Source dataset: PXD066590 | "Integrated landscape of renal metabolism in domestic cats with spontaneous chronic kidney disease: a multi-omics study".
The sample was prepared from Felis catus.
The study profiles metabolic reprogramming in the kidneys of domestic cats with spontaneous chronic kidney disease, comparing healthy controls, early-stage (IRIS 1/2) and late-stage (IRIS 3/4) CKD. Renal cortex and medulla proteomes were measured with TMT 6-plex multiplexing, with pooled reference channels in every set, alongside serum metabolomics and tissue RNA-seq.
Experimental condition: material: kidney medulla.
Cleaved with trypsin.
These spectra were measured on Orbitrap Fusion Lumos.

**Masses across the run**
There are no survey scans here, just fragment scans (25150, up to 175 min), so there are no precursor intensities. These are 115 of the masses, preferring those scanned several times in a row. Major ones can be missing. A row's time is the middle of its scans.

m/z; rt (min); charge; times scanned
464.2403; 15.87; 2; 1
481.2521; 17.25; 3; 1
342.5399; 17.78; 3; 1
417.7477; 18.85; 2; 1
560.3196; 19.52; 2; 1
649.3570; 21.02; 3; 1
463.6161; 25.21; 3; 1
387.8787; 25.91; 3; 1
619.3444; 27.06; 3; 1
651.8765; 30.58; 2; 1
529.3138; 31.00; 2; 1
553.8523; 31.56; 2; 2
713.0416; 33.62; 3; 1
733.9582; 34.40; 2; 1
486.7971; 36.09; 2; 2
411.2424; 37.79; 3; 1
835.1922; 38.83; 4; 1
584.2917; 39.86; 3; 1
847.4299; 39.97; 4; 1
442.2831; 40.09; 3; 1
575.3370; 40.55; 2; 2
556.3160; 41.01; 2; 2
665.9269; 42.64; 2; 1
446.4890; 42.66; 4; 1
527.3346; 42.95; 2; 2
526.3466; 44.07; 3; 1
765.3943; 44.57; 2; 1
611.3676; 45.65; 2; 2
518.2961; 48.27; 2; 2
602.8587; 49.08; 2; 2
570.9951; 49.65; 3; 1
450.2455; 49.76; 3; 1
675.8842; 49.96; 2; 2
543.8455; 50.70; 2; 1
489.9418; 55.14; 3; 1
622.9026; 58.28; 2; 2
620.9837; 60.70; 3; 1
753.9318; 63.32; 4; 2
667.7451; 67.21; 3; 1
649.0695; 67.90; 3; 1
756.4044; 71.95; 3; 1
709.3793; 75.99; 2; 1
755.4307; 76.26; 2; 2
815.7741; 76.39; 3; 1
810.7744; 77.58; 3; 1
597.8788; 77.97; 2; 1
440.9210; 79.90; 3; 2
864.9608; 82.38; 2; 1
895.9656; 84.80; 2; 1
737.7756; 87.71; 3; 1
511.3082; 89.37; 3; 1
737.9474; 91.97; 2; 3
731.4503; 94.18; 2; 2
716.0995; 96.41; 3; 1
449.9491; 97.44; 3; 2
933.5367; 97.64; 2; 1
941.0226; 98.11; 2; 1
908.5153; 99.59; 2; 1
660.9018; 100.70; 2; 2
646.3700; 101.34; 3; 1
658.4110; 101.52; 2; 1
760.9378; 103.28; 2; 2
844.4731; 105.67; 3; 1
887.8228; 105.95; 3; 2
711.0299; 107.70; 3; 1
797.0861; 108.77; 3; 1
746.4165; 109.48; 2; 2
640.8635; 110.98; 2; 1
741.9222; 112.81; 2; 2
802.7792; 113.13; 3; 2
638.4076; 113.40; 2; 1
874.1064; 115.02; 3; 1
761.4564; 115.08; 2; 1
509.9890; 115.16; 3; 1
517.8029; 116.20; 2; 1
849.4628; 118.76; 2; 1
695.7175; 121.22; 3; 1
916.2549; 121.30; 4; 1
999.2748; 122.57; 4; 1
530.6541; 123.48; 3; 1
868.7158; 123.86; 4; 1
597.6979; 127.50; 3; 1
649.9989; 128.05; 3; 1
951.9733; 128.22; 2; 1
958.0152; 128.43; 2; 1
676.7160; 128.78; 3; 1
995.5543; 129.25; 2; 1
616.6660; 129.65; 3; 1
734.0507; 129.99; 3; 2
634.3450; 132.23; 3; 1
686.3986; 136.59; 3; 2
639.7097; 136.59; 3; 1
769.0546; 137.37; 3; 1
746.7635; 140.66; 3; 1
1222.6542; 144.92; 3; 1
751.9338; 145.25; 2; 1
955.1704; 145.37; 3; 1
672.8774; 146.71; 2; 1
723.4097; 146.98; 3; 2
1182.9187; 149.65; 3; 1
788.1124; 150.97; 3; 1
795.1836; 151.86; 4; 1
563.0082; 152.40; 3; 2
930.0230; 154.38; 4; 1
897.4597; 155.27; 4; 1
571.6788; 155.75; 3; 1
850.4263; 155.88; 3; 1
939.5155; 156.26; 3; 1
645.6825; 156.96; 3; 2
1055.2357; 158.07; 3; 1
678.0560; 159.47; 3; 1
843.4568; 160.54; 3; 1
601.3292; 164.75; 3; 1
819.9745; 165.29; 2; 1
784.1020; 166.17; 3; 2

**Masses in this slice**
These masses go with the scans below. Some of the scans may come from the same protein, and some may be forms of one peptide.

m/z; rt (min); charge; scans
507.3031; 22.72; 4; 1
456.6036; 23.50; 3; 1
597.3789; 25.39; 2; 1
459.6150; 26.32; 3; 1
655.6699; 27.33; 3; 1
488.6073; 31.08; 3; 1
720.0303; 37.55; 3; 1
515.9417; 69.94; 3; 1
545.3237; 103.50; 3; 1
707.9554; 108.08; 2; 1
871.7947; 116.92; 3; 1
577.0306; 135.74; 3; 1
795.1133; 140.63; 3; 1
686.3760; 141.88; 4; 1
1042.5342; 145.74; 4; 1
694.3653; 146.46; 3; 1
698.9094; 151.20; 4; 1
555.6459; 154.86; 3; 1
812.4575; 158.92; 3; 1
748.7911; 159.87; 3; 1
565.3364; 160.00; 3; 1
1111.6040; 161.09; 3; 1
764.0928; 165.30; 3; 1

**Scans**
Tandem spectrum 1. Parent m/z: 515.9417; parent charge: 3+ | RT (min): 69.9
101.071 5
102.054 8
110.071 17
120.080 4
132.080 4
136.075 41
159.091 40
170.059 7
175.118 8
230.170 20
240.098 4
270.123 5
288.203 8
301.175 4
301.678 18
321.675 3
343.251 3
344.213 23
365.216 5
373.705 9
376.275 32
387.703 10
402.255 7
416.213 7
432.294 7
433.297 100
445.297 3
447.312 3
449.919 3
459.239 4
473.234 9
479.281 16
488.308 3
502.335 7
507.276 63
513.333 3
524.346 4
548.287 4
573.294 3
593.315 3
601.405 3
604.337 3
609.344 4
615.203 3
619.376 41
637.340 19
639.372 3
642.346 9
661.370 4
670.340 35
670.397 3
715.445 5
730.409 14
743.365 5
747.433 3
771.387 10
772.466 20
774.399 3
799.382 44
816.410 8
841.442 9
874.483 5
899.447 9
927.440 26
Peak annotations:
- imm. Q, 101.071
- imm. E, 102.054
- imm. Y, 136.075
- imm. W, 159.091
- whole tag, 230.170
- y3-NH3^2, 301.678
- b1, 344.213
- y1, 376.275
- y2, 433.297
- a2, 479.281
- b2, 507.276
- y3, 619.376
- a3, 642.346
- b3, 670.340
- y4-NH3, 730.409
- y4, 747.433
- a4, 771.387
- b4, 799.382
- a5, 899.447
- b5, 927.440
Top candidate: [TMT6plex]-NYYEQWGK[TMT6plex] (0.99)
Source protein: Heterogeneous nuclear ribonucleoproteins A2/B1 (HNRNPA2B1, A0ABI7XMU6)

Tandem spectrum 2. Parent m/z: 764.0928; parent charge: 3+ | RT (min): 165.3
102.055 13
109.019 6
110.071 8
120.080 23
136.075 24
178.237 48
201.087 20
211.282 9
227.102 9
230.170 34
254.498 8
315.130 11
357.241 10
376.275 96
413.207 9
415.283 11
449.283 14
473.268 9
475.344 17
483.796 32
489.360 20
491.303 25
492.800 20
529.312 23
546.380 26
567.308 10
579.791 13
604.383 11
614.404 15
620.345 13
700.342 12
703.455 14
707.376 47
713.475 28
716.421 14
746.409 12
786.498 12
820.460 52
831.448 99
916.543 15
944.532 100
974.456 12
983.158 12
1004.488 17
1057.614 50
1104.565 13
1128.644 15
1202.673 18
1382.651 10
Peak annotations:
- imm. E, 102.055
- internal-AE, 201.087
- whole tag, 230.170
- internal-AEN, 315.130
- y1, 376.275
- y2, 491.303
- y3, 620.345
- y4, 707.376
- b4, 716.421
- y5, 820.460
- b5, 831.448
- a6, 916.543
- b6, 944.532
- b7, 1057.614
- b8, 1128.644
Top candidate: [TMT6plex]-LELMDIIAENVLSEDK[TMT6plex] (0.99)
Source protein: Vacuolar protein sorting-associated protein 33A (A0ABI8AHF8)

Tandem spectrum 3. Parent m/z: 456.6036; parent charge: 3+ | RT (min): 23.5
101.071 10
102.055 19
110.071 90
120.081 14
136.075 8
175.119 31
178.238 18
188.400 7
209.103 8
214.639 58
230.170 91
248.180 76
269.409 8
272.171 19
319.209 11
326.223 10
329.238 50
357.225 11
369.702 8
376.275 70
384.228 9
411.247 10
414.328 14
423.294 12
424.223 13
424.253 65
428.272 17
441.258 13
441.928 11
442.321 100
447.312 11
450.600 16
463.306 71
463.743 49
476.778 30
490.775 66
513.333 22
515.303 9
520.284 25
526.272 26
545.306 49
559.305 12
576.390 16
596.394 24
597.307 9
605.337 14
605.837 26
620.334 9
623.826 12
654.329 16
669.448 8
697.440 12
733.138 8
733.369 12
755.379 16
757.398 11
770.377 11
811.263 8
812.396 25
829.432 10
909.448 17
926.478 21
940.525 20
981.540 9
Peak annotations:
- imm. Q, 101.071
- y1, 175.119
- y3^2, 214.639
- whole tag, 230.170
- y2, 272.171
- b1, 329.238
- y3-NH3, 411.247
- a2, 414.328
- y3, 428.272
- b2, 442.321
- prec-H2O^3, 450.600
- y8^2, 463.743
- y9^2, 520.284
- y4-NH3, 526.272
- b4, 596.394
- y5-NH3, 654.329
- a5, 669.448
- b5, 697.440
- y6-NH3, 755.379
- y7-NH3, 812.396
- y7, 829.432
- y8-NH3, 909.448
- y8, 926.478
- b7, 940.525
Top candidate: [TMT6plex]-VLPGTQDRPR (0.99)
Source protein: Endoglin (ENG, A0ABI8ALR9)

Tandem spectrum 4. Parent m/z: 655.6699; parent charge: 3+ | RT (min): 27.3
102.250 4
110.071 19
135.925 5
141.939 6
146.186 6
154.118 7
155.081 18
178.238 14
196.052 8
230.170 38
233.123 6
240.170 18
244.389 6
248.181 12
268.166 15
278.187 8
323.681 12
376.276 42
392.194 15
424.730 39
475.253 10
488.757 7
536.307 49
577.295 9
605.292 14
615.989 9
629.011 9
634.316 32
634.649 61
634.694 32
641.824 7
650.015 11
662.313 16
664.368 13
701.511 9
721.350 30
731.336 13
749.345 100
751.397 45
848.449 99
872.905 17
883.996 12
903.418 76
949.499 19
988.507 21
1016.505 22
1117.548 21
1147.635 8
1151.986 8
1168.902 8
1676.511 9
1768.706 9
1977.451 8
Peak annotations:
- internal-PG, 155.081
- whole tag, 230.170
- internal-PGI, 268.166
- y1, 376.276
- y5^2, 424.730
- y6^2, 475.253
- y2, 536.307
- a3, 577.295
- b3, 605.292
- a4, 634.316
- b4, 662.313
- y3, 664.368
- a5, 721.350
- b5-H2O, 731.336
- b5, 749.345
- y4, 751.397
- y5, 848.449
- b7, 903.418
- y6, 949.499
- a8, 988.507
- b8, 1016.505
- b9, 1117.548
Top candidate: [TMT6plex]-TNC[Carbamidomethyl]GSPGITPSQC[Carbamidomethyl]K[TMT6plex] (0.99)
Source protein: Trefoil factor family peptide 1 (TFF1, B4X8D7)

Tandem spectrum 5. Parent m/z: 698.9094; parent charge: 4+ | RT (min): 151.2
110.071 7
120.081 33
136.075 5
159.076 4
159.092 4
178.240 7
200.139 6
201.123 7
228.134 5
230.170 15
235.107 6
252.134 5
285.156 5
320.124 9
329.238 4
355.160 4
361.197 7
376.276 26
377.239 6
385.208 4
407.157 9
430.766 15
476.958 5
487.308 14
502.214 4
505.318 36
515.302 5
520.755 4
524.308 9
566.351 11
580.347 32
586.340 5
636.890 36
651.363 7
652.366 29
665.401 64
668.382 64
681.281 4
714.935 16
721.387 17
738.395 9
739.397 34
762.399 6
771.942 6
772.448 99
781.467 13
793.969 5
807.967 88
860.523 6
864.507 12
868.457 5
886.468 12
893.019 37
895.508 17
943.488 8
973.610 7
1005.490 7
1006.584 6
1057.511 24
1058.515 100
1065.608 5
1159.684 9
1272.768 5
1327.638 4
Peak annotations:
- imm. Y, 136.075
- internal-GT, 159.076
- imm. W, 159.092
- internal-LN-CO, 200.139
- internal-LN, 228.134
- whole tag, 230.170
- internal-GLN, 285.156
- y1, 376.276
- internal-LGVD, 385.208
- b4^2, 430.766
- b5^2, 487.308
- y2, 505.318
- y7-H2O^2, 524.308
- b6^2, 580.347
- b7^2, 636.890
- b8^2, 665.401
- y3, 668.382
- b9^2, 714.935
- b10^2, 772.448
- y4, 781.467
- b11^2, 807.967
- b4, 860.523
- b12^2, 864.507
- b13^2, 893.019
- y5, 895.508
- b5, 973.610
- b15^2, 1006.584
- y7, 1065.608
- b6, 1159.684
- b7, 1272.768
Top candidate: [TMT6plex]-K[TMT6plex]GTDLWLGVDALGLNIYEK[TMT6plex] (0.99)
Source protein: FERM domain-containing protein (EZR, A0ABI7YBG6)

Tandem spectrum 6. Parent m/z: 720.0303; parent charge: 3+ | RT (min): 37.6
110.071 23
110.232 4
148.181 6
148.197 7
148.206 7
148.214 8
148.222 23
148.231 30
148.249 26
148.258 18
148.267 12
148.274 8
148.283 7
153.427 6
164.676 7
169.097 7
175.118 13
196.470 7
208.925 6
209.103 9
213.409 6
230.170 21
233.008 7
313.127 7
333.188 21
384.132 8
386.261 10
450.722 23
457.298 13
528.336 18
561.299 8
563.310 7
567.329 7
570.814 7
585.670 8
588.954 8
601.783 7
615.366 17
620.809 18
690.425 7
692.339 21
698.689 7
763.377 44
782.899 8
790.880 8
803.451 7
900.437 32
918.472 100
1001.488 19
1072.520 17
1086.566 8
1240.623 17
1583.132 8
Peak annotations:
- imm. H, 110.071
- internal-PA, 169.097
- y1, 175.118
- internal-HA, 209.103
- whole tag, 230.170
- y3, 333.188
- b2, 386.261
- y8^2, 450.722
- b3, 457.298
- b4, 528.336
- y5, 561.299
- b5, 615.366
- y12^2, 620.809
- y6, 692.339
- y7, 763.377
- b7, 803.451
- y8, 900.437
- b8, 918.472
- y9, 1001.488
- y10, 1072.520
- b10, 1086.566
- y12, 1240.623
Top candidate: [TMT6plex]-GVAASTSDPAATHAMLDSAR (0.99)
Source protein: Talin 2 (TLN2, A0ABI7ZL41)

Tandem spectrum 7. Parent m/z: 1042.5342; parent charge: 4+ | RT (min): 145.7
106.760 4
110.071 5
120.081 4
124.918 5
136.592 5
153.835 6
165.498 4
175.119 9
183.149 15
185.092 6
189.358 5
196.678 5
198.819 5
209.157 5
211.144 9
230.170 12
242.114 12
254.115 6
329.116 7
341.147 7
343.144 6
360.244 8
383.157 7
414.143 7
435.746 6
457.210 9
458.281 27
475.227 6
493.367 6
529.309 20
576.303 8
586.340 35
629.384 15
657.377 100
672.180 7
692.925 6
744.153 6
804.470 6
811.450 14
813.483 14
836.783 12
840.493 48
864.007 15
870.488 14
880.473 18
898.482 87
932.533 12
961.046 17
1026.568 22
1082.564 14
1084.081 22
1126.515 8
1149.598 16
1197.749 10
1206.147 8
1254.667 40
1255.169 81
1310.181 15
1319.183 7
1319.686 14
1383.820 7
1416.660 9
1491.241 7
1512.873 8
Peak annotations:
- imm. H, 110.071
- y1, 175.119
- internal-PL-CO, 183.149
- internal-SP, 185.092
- internal-PL, 211.144
- whole tag, 230.170
- internal-PGS, 242.114
- internal-PLMD, 457.210
- b2, 458.281
- y5, 529.309
- b3, 586.340
- a4, 629.384
- b4, 657.377
- y12-H2O^2, 804.470
- b6, 811.450
- y12^2, 813.483
- y20^3, 836.783
- y8, 840.493
- y13^2, 864.007
- a7, 870.488
- b7-H2O, 880.473
- b7, 898.482
- y14^2, 932.533
- y15^2, 961.046
- y16^2, 1026.568
- b9, 1082.564
- y17^2, 1084.081
- y18^2, 1149.598
- y9, 1197.749
- y19^2, 1206.147
- y20^2, 1254.667
- y20^2 13C, 1255.169
- y21-H2O^2, 1310.181
- y21^2, 1319.183
- y21^2 13C, 1319.686
- y10, 1383.820
- b12, 1416.660
- y11, 1512.873
Top candidate: [TMT6plex]-LDQAPGSPSSC[Carbamidomethyl]SLEPLMDMGHTLEWK[TMT6plex]PLTPASVR selected as M+1 (0.99)
Source protein: Endoglin (ENG, A0ABI8ALR9)

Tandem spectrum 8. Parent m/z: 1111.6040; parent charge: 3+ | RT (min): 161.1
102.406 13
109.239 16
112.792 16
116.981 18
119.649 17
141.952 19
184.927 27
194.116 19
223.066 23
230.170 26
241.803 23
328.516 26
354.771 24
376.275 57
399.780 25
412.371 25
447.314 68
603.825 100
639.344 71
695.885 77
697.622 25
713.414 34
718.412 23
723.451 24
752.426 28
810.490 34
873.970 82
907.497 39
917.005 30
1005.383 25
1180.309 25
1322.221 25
Peak annotations:
- whole tag, 230.170
- y1, 376.275
- y2, 447.314
- b9^2, 603.825
- b10^2, 639.344
- b11^2, 695.885
- b4, 713.414
- b12^2, 752.426
- y5, 810.490
- b14^2, 873.970
- b6, 907.497
Top candidate: [TMT6plex]-QNIQGHLGEALIQDLINYC[Carbamidomethyl]LSYIAK[TMT6plex] (0.90)
Source protein: Phosphomannomutase (PMM2, A0ABI7WP65)

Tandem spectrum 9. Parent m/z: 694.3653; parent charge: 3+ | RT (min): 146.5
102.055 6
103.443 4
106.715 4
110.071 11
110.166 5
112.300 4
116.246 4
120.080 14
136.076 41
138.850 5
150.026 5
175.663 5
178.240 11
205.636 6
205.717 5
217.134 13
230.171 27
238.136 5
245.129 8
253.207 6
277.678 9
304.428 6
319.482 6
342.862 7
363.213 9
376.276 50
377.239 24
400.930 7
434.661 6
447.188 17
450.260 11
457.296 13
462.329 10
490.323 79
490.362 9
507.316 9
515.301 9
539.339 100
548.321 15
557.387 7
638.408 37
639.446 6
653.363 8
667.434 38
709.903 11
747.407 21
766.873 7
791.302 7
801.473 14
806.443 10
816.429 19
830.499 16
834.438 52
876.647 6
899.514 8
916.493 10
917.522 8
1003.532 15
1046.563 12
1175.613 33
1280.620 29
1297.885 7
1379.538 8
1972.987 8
Peak annotations:
- imm. F, 120.080
- imm. Y, 136.076
- internal-PF-CO, 217.134
- whole tag, 230.171
- internal-PF, 245.129
- y1, 376.276
- b1, 377.239
- internal-PFSD, 447.188
- a2, 462.329
- b2, 490.323
- y2, 539.339
- y3, 638.408
- b4, 747.407
- y4, 801.473
- a5, 806.443
- b5-H2O, 816.429
- b5, 834.438
- y5, 916.493
- y6, 1003.532
- b9, 1280.620
Top candidate: [TMT6plex]-FIPC[Carbamidomethyl]SPFSDYVYK[TMT6plex] (0.99)
Source protein: Amidohydrolase-related domain-containing protein (DPYSL3, A0ABI7Z0G8)

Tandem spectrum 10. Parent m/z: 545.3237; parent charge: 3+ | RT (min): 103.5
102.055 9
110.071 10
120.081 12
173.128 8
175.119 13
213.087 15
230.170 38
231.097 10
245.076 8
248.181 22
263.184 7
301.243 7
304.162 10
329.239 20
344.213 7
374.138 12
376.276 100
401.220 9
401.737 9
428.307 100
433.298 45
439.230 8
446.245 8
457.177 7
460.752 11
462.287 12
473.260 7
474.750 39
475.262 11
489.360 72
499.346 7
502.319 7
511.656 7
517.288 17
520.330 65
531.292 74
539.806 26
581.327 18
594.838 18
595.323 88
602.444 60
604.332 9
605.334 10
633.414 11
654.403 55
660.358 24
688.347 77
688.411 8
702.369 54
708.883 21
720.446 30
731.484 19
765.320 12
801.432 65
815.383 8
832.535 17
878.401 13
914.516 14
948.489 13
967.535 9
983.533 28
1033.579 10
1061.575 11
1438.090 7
Peak annotations:
- whole tag, 230.170
- b1, 344.213
- y1, 376.276
- y2, 433.298
- y3-H2O, 502.319
- y3, 520.330
- y4, 633.414
- b4, 688.347
- y5, 720.446
- b5, 801.432
- b6, 914.516
- b7-H2O, 983.533
Top candidate: [TMT6plex]-NQTDLLSLSGK[TMT6plex] (0.99)
Source protein: isoleucine--tRNA ligase (IARS1, A0ABI7X2A0)

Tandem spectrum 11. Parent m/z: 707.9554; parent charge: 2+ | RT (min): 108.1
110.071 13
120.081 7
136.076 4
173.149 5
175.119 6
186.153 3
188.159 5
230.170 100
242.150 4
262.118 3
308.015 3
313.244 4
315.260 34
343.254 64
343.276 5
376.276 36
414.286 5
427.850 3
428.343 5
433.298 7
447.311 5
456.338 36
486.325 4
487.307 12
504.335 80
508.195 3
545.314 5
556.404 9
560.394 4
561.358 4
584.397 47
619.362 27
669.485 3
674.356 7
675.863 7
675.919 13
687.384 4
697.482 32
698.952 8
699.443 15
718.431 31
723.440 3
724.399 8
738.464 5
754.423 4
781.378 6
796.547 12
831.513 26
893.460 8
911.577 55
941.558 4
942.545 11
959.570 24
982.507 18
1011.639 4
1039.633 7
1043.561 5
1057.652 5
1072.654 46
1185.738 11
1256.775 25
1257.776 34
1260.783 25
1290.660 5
Peak annotations:
- whole tag, 230.170
- internal-IQ, 242.150
- a1, 315.260
- b1, 343.254
- y1, 376.276
- a2, 428.343
- b2, 456.338
- y2-H2O, 486.325
- y2-NH3, 487.307
- y2, 504.335
- a3, 556.404
- b3, 584.397
- y3, 619.362
- a4, 669.485
- b4, 697.482
- prec-H2O^2, 698.952
- prec-NH3^2, 699.443
- y4, 718.431
- b5, 796.547
- y5, 831.513
- b6, 911.577
- y6-H2O, 941.558
- y6-NH3, 942.545
- y6, 959.570
- a7, 1011.639
- b7, 1039.633
- y7, 1072.654
Top candidate: [TMT6plex]-IIQIVDQK[TMT6plex] (0.99)
Source protein: Acid ceramidase (ASAH1, A0ABI7WUS1)

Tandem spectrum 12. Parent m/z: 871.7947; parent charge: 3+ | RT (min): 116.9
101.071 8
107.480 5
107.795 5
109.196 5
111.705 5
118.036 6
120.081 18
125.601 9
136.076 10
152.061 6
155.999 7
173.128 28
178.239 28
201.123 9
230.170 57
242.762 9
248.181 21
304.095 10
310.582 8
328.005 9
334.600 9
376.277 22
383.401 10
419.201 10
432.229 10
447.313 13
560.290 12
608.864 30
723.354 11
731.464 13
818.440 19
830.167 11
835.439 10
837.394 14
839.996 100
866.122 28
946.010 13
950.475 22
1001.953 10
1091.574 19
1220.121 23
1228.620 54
Peak annotations:
- imm. F, 120.081
- imm. Y, 136.076
- whole tag, 230.170
- y1, 376.277
- b2, 432.229
- y2, 447.313
- b4, 560.290
- y9^2, 608.864
- b5, 723.354
- y5, 731.464
- b6, 837.394
- prec-NH3^3, 866.122
- y15^2, 946.010
- b7, 950.475
- y18^2, 1091.574
Top candidate: [TMT6plex]-SDGAYNIFANDRESIGNLAK[TMT6plex] (0.90)
Source protein: Nidogen 1 (NID1, A0ABI7YTU5)

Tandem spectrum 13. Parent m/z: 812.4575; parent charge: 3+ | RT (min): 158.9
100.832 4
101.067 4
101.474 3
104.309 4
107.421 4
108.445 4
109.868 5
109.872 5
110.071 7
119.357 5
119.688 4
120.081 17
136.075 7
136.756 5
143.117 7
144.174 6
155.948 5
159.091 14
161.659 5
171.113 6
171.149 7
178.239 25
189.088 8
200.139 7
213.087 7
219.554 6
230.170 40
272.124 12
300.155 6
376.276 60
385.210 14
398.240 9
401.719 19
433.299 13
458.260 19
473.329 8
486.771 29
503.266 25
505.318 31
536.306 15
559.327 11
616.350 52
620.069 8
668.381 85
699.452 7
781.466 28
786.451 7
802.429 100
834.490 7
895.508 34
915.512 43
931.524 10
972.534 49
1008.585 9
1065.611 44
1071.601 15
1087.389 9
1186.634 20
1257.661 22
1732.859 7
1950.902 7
Against scan 5, the neutral mass is about 357.26 Da lighter. Shared peaks include scan 5's y1, y2, y3, y4, y5 and y7. Moved by the same mass: scan 5's b4 to 503.266 (b3 here), b5 to 616.350 (b4 here), b6 to 802.429 (b5 here), b7 to 915.512 (b6 here).
Peak annotations:
- imm. Y, 136.075
- internal-LG-CO, 143.117
- imm. W, 159.091
- internal-LG, 171.113
- whole tag, 230.170
- internal-GVD, 272.124
- internal-DAL, 300.155
- y1, 376.276
- internal-LGVD, 385.210
- internal-LGLN, 398.240
- b3, 503.266
- y2, 505.318
- b4, 616.350
- y3, 668.381
- y4, 781.466
- b5, 802.429
- y5, 895.508
- b6, 915.512
- b7, 972.534
- y6, 1008.585
- y7, 1065.611
- b8, 1071.601
- b9, 1186.634
- b10, 1257.661
Top candidate: [TMT6plex]-GTDLWLGVDALGLNIYEK[TMT6plex] (0.99)
Source protein: FERM domain-containing protein (EZR, A0ABI7YBG6)

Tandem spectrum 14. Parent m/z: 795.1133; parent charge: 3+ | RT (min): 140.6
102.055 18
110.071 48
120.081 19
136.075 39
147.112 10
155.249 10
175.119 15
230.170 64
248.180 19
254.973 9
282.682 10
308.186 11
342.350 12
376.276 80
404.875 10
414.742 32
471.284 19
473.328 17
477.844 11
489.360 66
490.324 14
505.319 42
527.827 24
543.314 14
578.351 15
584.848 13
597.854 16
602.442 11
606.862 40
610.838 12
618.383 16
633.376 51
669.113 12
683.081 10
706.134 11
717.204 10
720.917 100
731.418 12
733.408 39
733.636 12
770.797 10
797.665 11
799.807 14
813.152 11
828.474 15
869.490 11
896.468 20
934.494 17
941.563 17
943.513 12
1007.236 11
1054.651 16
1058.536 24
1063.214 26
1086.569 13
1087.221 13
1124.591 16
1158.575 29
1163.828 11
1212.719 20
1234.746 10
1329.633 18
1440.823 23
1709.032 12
Peak annotations:
- imm. E, 102.055
- imm. F, 120.081
- imm. Y, 136.075
- whole tag, 230.170
- y3-H2O^2, 308.186
- y1, 376.276
- b5^2, 414.742
- b6^2, 471.284
- y2, 505.319
- b7^2, 527.827
- b8^2, 578.351
- b9-H2O^2, 597.854
- b9^2, 606.862
- y3, 633.376
- b11^2, 720.917
- b5, 828.474
- b6, 941.563
- y5, 943.513
- b7, 1054.651
- y6, 1058.536
- b9, 1212.719
- b11, 1440.823
Top candidate: [TMT6plex]-VRDVELLTGLDFYQEK[TMT6plex] (0.99)
Source protein: Ectonucleotide pyrophosphatase/phosphodiesterase family member 3 (ENPP3, A0ABI7XG65)

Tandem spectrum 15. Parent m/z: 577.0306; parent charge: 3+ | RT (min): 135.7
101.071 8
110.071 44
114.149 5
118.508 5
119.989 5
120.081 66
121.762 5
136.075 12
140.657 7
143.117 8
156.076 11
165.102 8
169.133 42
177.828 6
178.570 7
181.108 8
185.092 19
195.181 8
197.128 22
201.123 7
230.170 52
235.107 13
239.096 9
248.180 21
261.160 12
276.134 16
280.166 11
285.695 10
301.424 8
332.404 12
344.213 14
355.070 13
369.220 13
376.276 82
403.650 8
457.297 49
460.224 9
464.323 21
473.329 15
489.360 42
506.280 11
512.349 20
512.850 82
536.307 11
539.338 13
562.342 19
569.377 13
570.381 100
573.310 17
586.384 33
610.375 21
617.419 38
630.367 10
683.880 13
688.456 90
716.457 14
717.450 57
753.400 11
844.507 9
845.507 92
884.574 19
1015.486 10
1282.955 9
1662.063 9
Peak annotations:
- imm. Q, 101.071
- imm. F, 120.081
- internal-PV-CO, 169.133
- internal-PV, 197.128
- whole tag, 230.170
- internal-LF, 261.160
- internal-FQ, 276.134
- b1, 344.213
- y1, 376.276
- b2, 457.297
- y2, 489.360
- b3, 570.381
- y3, 617.419
- y4, 688.456
- b4, 717.450
- b5, 845.507
- y6, 884.574
Top candidate: [TMT6plex]-NLLFQPVAQLK[TMT6plex] (0.99)
Source protein: ATP-dependent 6-phosphofructokinase (PFKP, A0ABI7YTJ9)

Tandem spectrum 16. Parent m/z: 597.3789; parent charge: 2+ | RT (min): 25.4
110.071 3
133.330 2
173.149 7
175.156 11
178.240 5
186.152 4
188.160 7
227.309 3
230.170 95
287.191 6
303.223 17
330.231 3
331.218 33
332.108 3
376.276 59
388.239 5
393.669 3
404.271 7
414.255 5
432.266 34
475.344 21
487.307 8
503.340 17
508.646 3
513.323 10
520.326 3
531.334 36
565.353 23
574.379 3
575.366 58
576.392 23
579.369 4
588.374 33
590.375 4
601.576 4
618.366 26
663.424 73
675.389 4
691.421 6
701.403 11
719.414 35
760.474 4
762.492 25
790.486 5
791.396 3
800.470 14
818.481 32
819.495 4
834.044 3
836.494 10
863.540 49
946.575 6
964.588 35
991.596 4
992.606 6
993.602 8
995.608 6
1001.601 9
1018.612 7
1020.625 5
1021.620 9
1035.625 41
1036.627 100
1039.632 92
Peak annotations:
- whole tag, 230.170
- a1, 303.223
- b1, 331.218
- y1, 376.276
- a2, 404.271
- b2-H2O, 414.255
- b2, 432.266
- y2, 475.344
- a3, 503.340
- b3-H2O, 513.323
- b3, 531.334
- y3, 576.392
- prec-H2O^2, 588.374
- a4, 590.375
- b4, 618.366
- y4, 663.424
- a5, 691.421
- b5-H2O, 701.403
- b5, 719.414
- y5, 762.492
- a6, 790.486
- b6-H2O, 800.470
- b6, 818.481
- y6, 863.540
Top candidate: [TMT6plex]-TTVSTVK[TMT6plex] (0.99)
Source protein: Glutathione peroxidase (GPX3, A0ABI7YDU6)

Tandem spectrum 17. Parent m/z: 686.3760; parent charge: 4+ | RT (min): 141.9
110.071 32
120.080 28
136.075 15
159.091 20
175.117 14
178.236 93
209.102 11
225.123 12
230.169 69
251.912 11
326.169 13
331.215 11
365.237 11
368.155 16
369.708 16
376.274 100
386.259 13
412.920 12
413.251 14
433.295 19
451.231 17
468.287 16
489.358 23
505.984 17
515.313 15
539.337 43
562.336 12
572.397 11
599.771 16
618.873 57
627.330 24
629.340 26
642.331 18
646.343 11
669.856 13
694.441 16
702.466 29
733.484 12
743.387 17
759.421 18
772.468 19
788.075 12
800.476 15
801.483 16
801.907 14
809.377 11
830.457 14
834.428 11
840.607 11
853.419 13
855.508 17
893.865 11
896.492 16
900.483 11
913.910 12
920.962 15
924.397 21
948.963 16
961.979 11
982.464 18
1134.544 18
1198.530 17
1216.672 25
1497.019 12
Peak annotations: none made
Top candidate: none found

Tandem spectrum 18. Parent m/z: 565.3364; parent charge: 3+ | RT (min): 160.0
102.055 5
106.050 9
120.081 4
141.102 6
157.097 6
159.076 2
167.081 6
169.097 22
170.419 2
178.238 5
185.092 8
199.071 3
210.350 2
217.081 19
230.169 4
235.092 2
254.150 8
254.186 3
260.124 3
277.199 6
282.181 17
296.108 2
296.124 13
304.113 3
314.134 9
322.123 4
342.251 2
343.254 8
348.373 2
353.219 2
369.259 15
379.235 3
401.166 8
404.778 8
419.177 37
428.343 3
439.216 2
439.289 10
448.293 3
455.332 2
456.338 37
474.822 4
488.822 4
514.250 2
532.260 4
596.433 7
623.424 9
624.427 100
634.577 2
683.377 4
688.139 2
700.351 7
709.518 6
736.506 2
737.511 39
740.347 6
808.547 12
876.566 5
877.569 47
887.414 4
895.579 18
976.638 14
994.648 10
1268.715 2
Peak annotations:
- imm. E, 102.055
- y1, 106.050
- internal-PA-CO, 141.102
- internal-PS-CO, 157.097
- internal-AS, 159.076
- internal-PS-H2O, 167.081
- internal-PA, 169.097
- internal-PS, 185.092
- y2-H2O, 217.081
- whole tag, 230.169
- y2, 235.092
- internal-LPA, 282.181
- internal-PSE-H2O, 296.124
- y3-H2O, 304.113
- internal-PSE, 314.134
- y3, 322.123
- b1, 343.254
- internal-PALA, 353.219
- internal-PALP, 379.235
- y4-H2O, 401.166
- y4, 419.177
- a2, 428.343
- b2, 456.338
- y5-H2O, 514.250
- y5, 532.260
- a4, 596.433
- b4, 624.427
- y7, 700.351
- a5, 709.518
- b5, 737.511
- b6, 808.547
- b7-H2O, 877.569
- b7, 895.579
- b8-H2O, 976.638
- b8, 994.648
Top candidate: [TMT6plex]-LLPALASVPALPSES (0.99)
Source protein: N-acyl-aliphatic-L-amino acid amidohydrolase (GFUS, A0ABI8A0W7)

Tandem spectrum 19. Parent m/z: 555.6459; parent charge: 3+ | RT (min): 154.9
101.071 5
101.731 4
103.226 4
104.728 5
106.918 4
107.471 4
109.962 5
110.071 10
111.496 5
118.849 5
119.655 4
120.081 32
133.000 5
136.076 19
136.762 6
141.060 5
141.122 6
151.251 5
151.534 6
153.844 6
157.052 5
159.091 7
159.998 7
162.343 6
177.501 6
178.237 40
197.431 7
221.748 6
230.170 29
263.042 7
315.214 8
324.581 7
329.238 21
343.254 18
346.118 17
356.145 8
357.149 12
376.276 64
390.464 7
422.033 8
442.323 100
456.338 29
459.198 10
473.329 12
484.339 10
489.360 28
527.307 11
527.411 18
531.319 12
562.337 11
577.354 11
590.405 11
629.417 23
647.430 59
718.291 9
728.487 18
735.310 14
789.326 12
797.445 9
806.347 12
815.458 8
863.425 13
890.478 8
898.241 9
Peak annotations:
- imm. F, 120.081
- whole tag, 230.170
- y4-H2O^2, 315.214
- b3, 346.118
- y1, 376.276
- b4, 459.198
- y2, 489.360
- y3, 590.405
- y4-H2O, 629.417
- y4, 647.430
- b6-NH3, 718.291
- y5-H2O, 728.487
- b6, 735.310
- b7-NH3, 789.326
- b7, 806.347
Top candidate: C[Carbamidomethyl]ANLFEALVGTLK[TMT6plex] (0.99)
Source protein: Costars family protein ABRACL (ABRACL, A0ABI7X2B7)

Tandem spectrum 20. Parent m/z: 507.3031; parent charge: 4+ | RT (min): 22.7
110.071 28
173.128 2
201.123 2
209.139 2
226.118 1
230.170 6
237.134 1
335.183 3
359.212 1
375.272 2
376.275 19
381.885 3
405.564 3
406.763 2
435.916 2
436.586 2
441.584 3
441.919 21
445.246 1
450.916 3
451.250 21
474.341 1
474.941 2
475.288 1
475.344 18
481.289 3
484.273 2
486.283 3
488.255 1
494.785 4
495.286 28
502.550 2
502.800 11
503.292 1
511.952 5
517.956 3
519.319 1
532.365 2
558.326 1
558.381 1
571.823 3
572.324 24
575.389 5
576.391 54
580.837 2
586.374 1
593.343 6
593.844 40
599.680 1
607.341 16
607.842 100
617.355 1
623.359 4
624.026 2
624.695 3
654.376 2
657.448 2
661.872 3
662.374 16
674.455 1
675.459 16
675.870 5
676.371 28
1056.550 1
Peak annotations:
- imm. H, 110.071
- internal-VT-CO, 173.128
- internal-VT, 201.123
- internal-HV-CO, 209.139
- internal-PGA, 226.118
- whole tag, 230.170
- internal-HV, 237.134
- b1, 359.212
- y1, 376.275
- y5^2, 406.763
- b9^3, 451.250
- y2, 475.344
- b10^3, 484.273
- b5-H2O^2, 486.283
- b2, 488.255
- b5^2, 495.286
- prec-H2O^4, 502.800
- b11^3, 517.956
- y8^2, 519.319
- y3-H2O, 558.381
- b7^2, 572.324
- y3, 576.391
- b8^2, 607.842
- y4-H2O, 657.448
- y4, 675.459
- b9^2, 676.371
Top candidate: [TMT6plex]-EESGK[TMT6plex]PGAHVTVK[TMT6plex] (0.99)
Source protein: Heterogeneous nuclear ribonucleoproteins A2/B1 (HNRNPA2B1, A0ABI7XMU6)

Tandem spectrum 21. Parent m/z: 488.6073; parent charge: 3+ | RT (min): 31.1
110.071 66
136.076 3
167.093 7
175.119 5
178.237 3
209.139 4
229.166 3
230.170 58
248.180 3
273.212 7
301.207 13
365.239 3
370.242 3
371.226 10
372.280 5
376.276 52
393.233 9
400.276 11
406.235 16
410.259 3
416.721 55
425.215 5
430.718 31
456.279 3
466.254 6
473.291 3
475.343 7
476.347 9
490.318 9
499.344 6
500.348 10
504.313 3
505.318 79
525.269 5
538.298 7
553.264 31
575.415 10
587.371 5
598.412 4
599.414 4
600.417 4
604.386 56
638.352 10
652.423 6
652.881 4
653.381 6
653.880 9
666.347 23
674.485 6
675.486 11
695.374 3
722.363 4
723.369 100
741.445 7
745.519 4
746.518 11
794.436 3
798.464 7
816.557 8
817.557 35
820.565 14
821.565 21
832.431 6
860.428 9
Peak annotations:
- imm. H, 110.071
- imm. Y, 136.076
- whole tag, 230.170
- a1, 365.239
- y4^2, 371.226
- y1, 376.276
- b1, 393.233
- b5^2, 430.718
- y6^2, 456.279
- y2, 505.318
- a2, 525.269
- b2, 553.264
- y3, 604.386
- a3, 638.352
- b3, 666.347
- a4, 695.374
- b4, 723.369
- y4, 741.445
- y5, 798.464
- a5, 832.431
- b5, 860.428
Top candidate: [TMT6plex]-YC[Carbamidomethyl]LGHVEK[TMT6plex] (0.99)
Source protein: Phosphomannomutase (PMM2, A0ABI7WP65)

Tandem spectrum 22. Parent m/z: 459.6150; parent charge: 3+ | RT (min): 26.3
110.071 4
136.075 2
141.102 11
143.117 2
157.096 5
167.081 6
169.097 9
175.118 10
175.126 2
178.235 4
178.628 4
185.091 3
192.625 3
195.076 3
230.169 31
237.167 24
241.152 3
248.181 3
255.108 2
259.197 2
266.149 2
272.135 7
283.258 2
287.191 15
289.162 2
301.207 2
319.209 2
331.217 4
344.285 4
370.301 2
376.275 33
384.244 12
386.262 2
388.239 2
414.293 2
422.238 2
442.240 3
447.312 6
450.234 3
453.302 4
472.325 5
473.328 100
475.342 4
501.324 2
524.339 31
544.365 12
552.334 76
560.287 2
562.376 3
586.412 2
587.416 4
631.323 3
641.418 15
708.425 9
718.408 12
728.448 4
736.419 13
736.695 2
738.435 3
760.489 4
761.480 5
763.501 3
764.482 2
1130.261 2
Peak annotations:
- internal-PA-CO, 141.102
- internal-PS-CO, 157.096
- internal-PS-H2O, 167.081
- internal-PA, 169.097
- internal-PS, 185.091
- whole tag, 230.169
- y2^2, 237.167
- a1, 259.197
- internal-PPA, 266.149
- b1, 287.191
- y1, 376.275
- b2, 384.244
- internal-PPAPS, 450.234
- a3, 453.302
- y2, 473.328
- a4, 524.339
- y3, 544.365
- b4, 552.334
- y4, 641.418
- a6, 708.425
- b6-H2O, 718.408
- y5, 728.448
- b6, 736.419
Top candidate: [TMT6plex]-GPPAPSPAPK[TMT6plex] (0.99)
Source protein: Zyxin (ZYX, A0ABI7YCF8)

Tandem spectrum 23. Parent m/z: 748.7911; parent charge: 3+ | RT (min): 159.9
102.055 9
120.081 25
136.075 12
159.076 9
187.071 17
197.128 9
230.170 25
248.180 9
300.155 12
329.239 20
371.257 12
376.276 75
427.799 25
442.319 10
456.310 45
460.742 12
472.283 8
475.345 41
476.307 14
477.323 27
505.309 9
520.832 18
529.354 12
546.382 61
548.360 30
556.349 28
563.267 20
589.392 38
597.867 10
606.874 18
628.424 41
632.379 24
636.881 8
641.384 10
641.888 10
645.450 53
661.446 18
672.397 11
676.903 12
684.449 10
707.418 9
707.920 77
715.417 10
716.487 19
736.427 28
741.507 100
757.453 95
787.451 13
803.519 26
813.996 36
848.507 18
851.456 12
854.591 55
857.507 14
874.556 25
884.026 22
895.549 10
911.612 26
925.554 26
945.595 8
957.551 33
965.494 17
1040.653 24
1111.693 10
Peak annotations:
- imm. E, 102.055
- whole tag, 230.170
- internal-LGE, 300.155
- b1, 329.239
- y1, 376.276
- b2, 442.319
- y2, 475.345
- b3, 529.354
- y3, 546.382
- b4, 628.424
- y4, 645.450
- y5, 716.487
- b5, 741.507
- y6, 803.519
- b6, 854.591
- y7, 874.556
- b7, 911.612
- y8, 945.595
- b8, 1040.653
- b9, 1111.693
Top candidate: [TMT6plex]-VISVILGEATSAASAVAVK[TMT6plex] (0.99)
Source protein: Single-pass membrane protein with coiled-coil domains 3 (SMCO3, A0ABI7ZVH3)

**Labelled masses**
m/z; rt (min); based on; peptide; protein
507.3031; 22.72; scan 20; [TMT6plex]-EESGK[TMT6plex]PGAHVTVK[TMT6plex]; HNRNPA2B1
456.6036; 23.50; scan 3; [TMT6plex]-VLPGTQDRPR; ENG
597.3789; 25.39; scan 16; [TMT6plex]-TTVSTVK[TMT6plex]; GPX3
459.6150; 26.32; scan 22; [TMT6plex]-GPPAPSPAPK[TMT6plex]; ZYX
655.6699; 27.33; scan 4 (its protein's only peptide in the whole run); [TMT6plex]-TNC[Carbamidomethyl]GSPGITPSQC[Carbamidomethyl]K[TMT6plex]; TFF1 (rests on one peptide)
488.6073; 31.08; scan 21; [TMT6plex]-YC[Carbamidomethyl]LGHVEK[TMT6plex]; PMM2
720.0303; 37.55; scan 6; [TMT6plex]-GVAASTSDPAATHAMLDSAR; TLN2
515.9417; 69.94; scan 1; [TMT6plex]-NYYEQWGK[TMT6plex]; HNRNPA2B1
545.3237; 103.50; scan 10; [TMT6plex]-NQTDLLSLSGK[TMT6plex]; IARS1
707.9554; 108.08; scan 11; [TMT6plex]-IIQIVDQK[TMT6plex]; ASAH1
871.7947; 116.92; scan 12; [TMT6plex]-SDGAYNIFANDRESIGNLAK[TMT6plex]; NID1
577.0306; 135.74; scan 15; [TMT6plex]-NLLFQPVAQLK[TMT6plex]; PFKP
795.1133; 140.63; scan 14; [TMT6plex]-VRDVELLTGLDFYQEK[TMT6plex]; ENPP3
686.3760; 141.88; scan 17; unknown; -
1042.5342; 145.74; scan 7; [TMT6plex]-LDQAPGSPSSC[Carbamidomethyl]SLEPLMDMGHTLEWK[TMT6plex]PLTPASVR selected as M+1; ENG
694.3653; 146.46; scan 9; [TMT6plex]-FIPC[Carbamidomethyl]SPFSDYVYK[TMT6plex]; DPYSL3
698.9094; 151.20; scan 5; [TMT6plex]-K[TMT6plex]GTDLWLGVDALGLNIYEK[TMT6plex]; EZR
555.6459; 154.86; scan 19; C[Carbamidomethyl]ANLFEALVGTLK[TMT6plex]; ABRACL
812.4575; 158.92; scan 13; [TMT6plex]-GTDLWLGVDALGLNIYEK[TMT6plex]; EZR
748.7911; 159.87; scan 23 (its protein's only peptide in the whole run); [TMT6plex]-VISVILGEATSAASAVAVK[TMT6plex]; SMCO3 (rests on one peptide)
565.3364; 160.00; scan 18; [TMT6plex]-LLPALASVPALPSES; GFUS
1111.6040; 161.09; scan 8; [TMT6plex]-QNIQGHLGEALIQDLINYC[Carbamidomethyl]LSYIAK[TMT6plex]; PMM2
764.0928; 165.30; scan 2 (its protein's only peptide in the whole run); [TMT6plex]-LELMDIIAENVLSEDK[TMT6plex]; Vacuolar protein sorting-associated protein 33A (A0ABI8AHF8) (rests on one peptide)

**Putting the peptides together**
- Scans 1 and 20: 2 peptides of Heterogeneous nuclear ribonucleoproteins A2/B1 (HNRNPA2B1, A0ABI7XMU6). These scans cover residues 85-92 and 146-158 of its 399 residues.
- Scans 3 and 7: 2 peptides of Endoglin (ENG, A0ABI8ALR9). These scans cover residues 397-430 and 448-457 of its 878 residues.
- Scans 5 and 13: 2 peptides of FERM domain-containing protein (EZR, A0ABI7YBG6). These scans cover residues 212-230 of its 603 residues.
- Scans 8 and 21: 2 peptides of Phosphomannomutase (PMM2, A0ABI7WP65). These scans cover residues 85-109 and 191-198 of its 246 residues.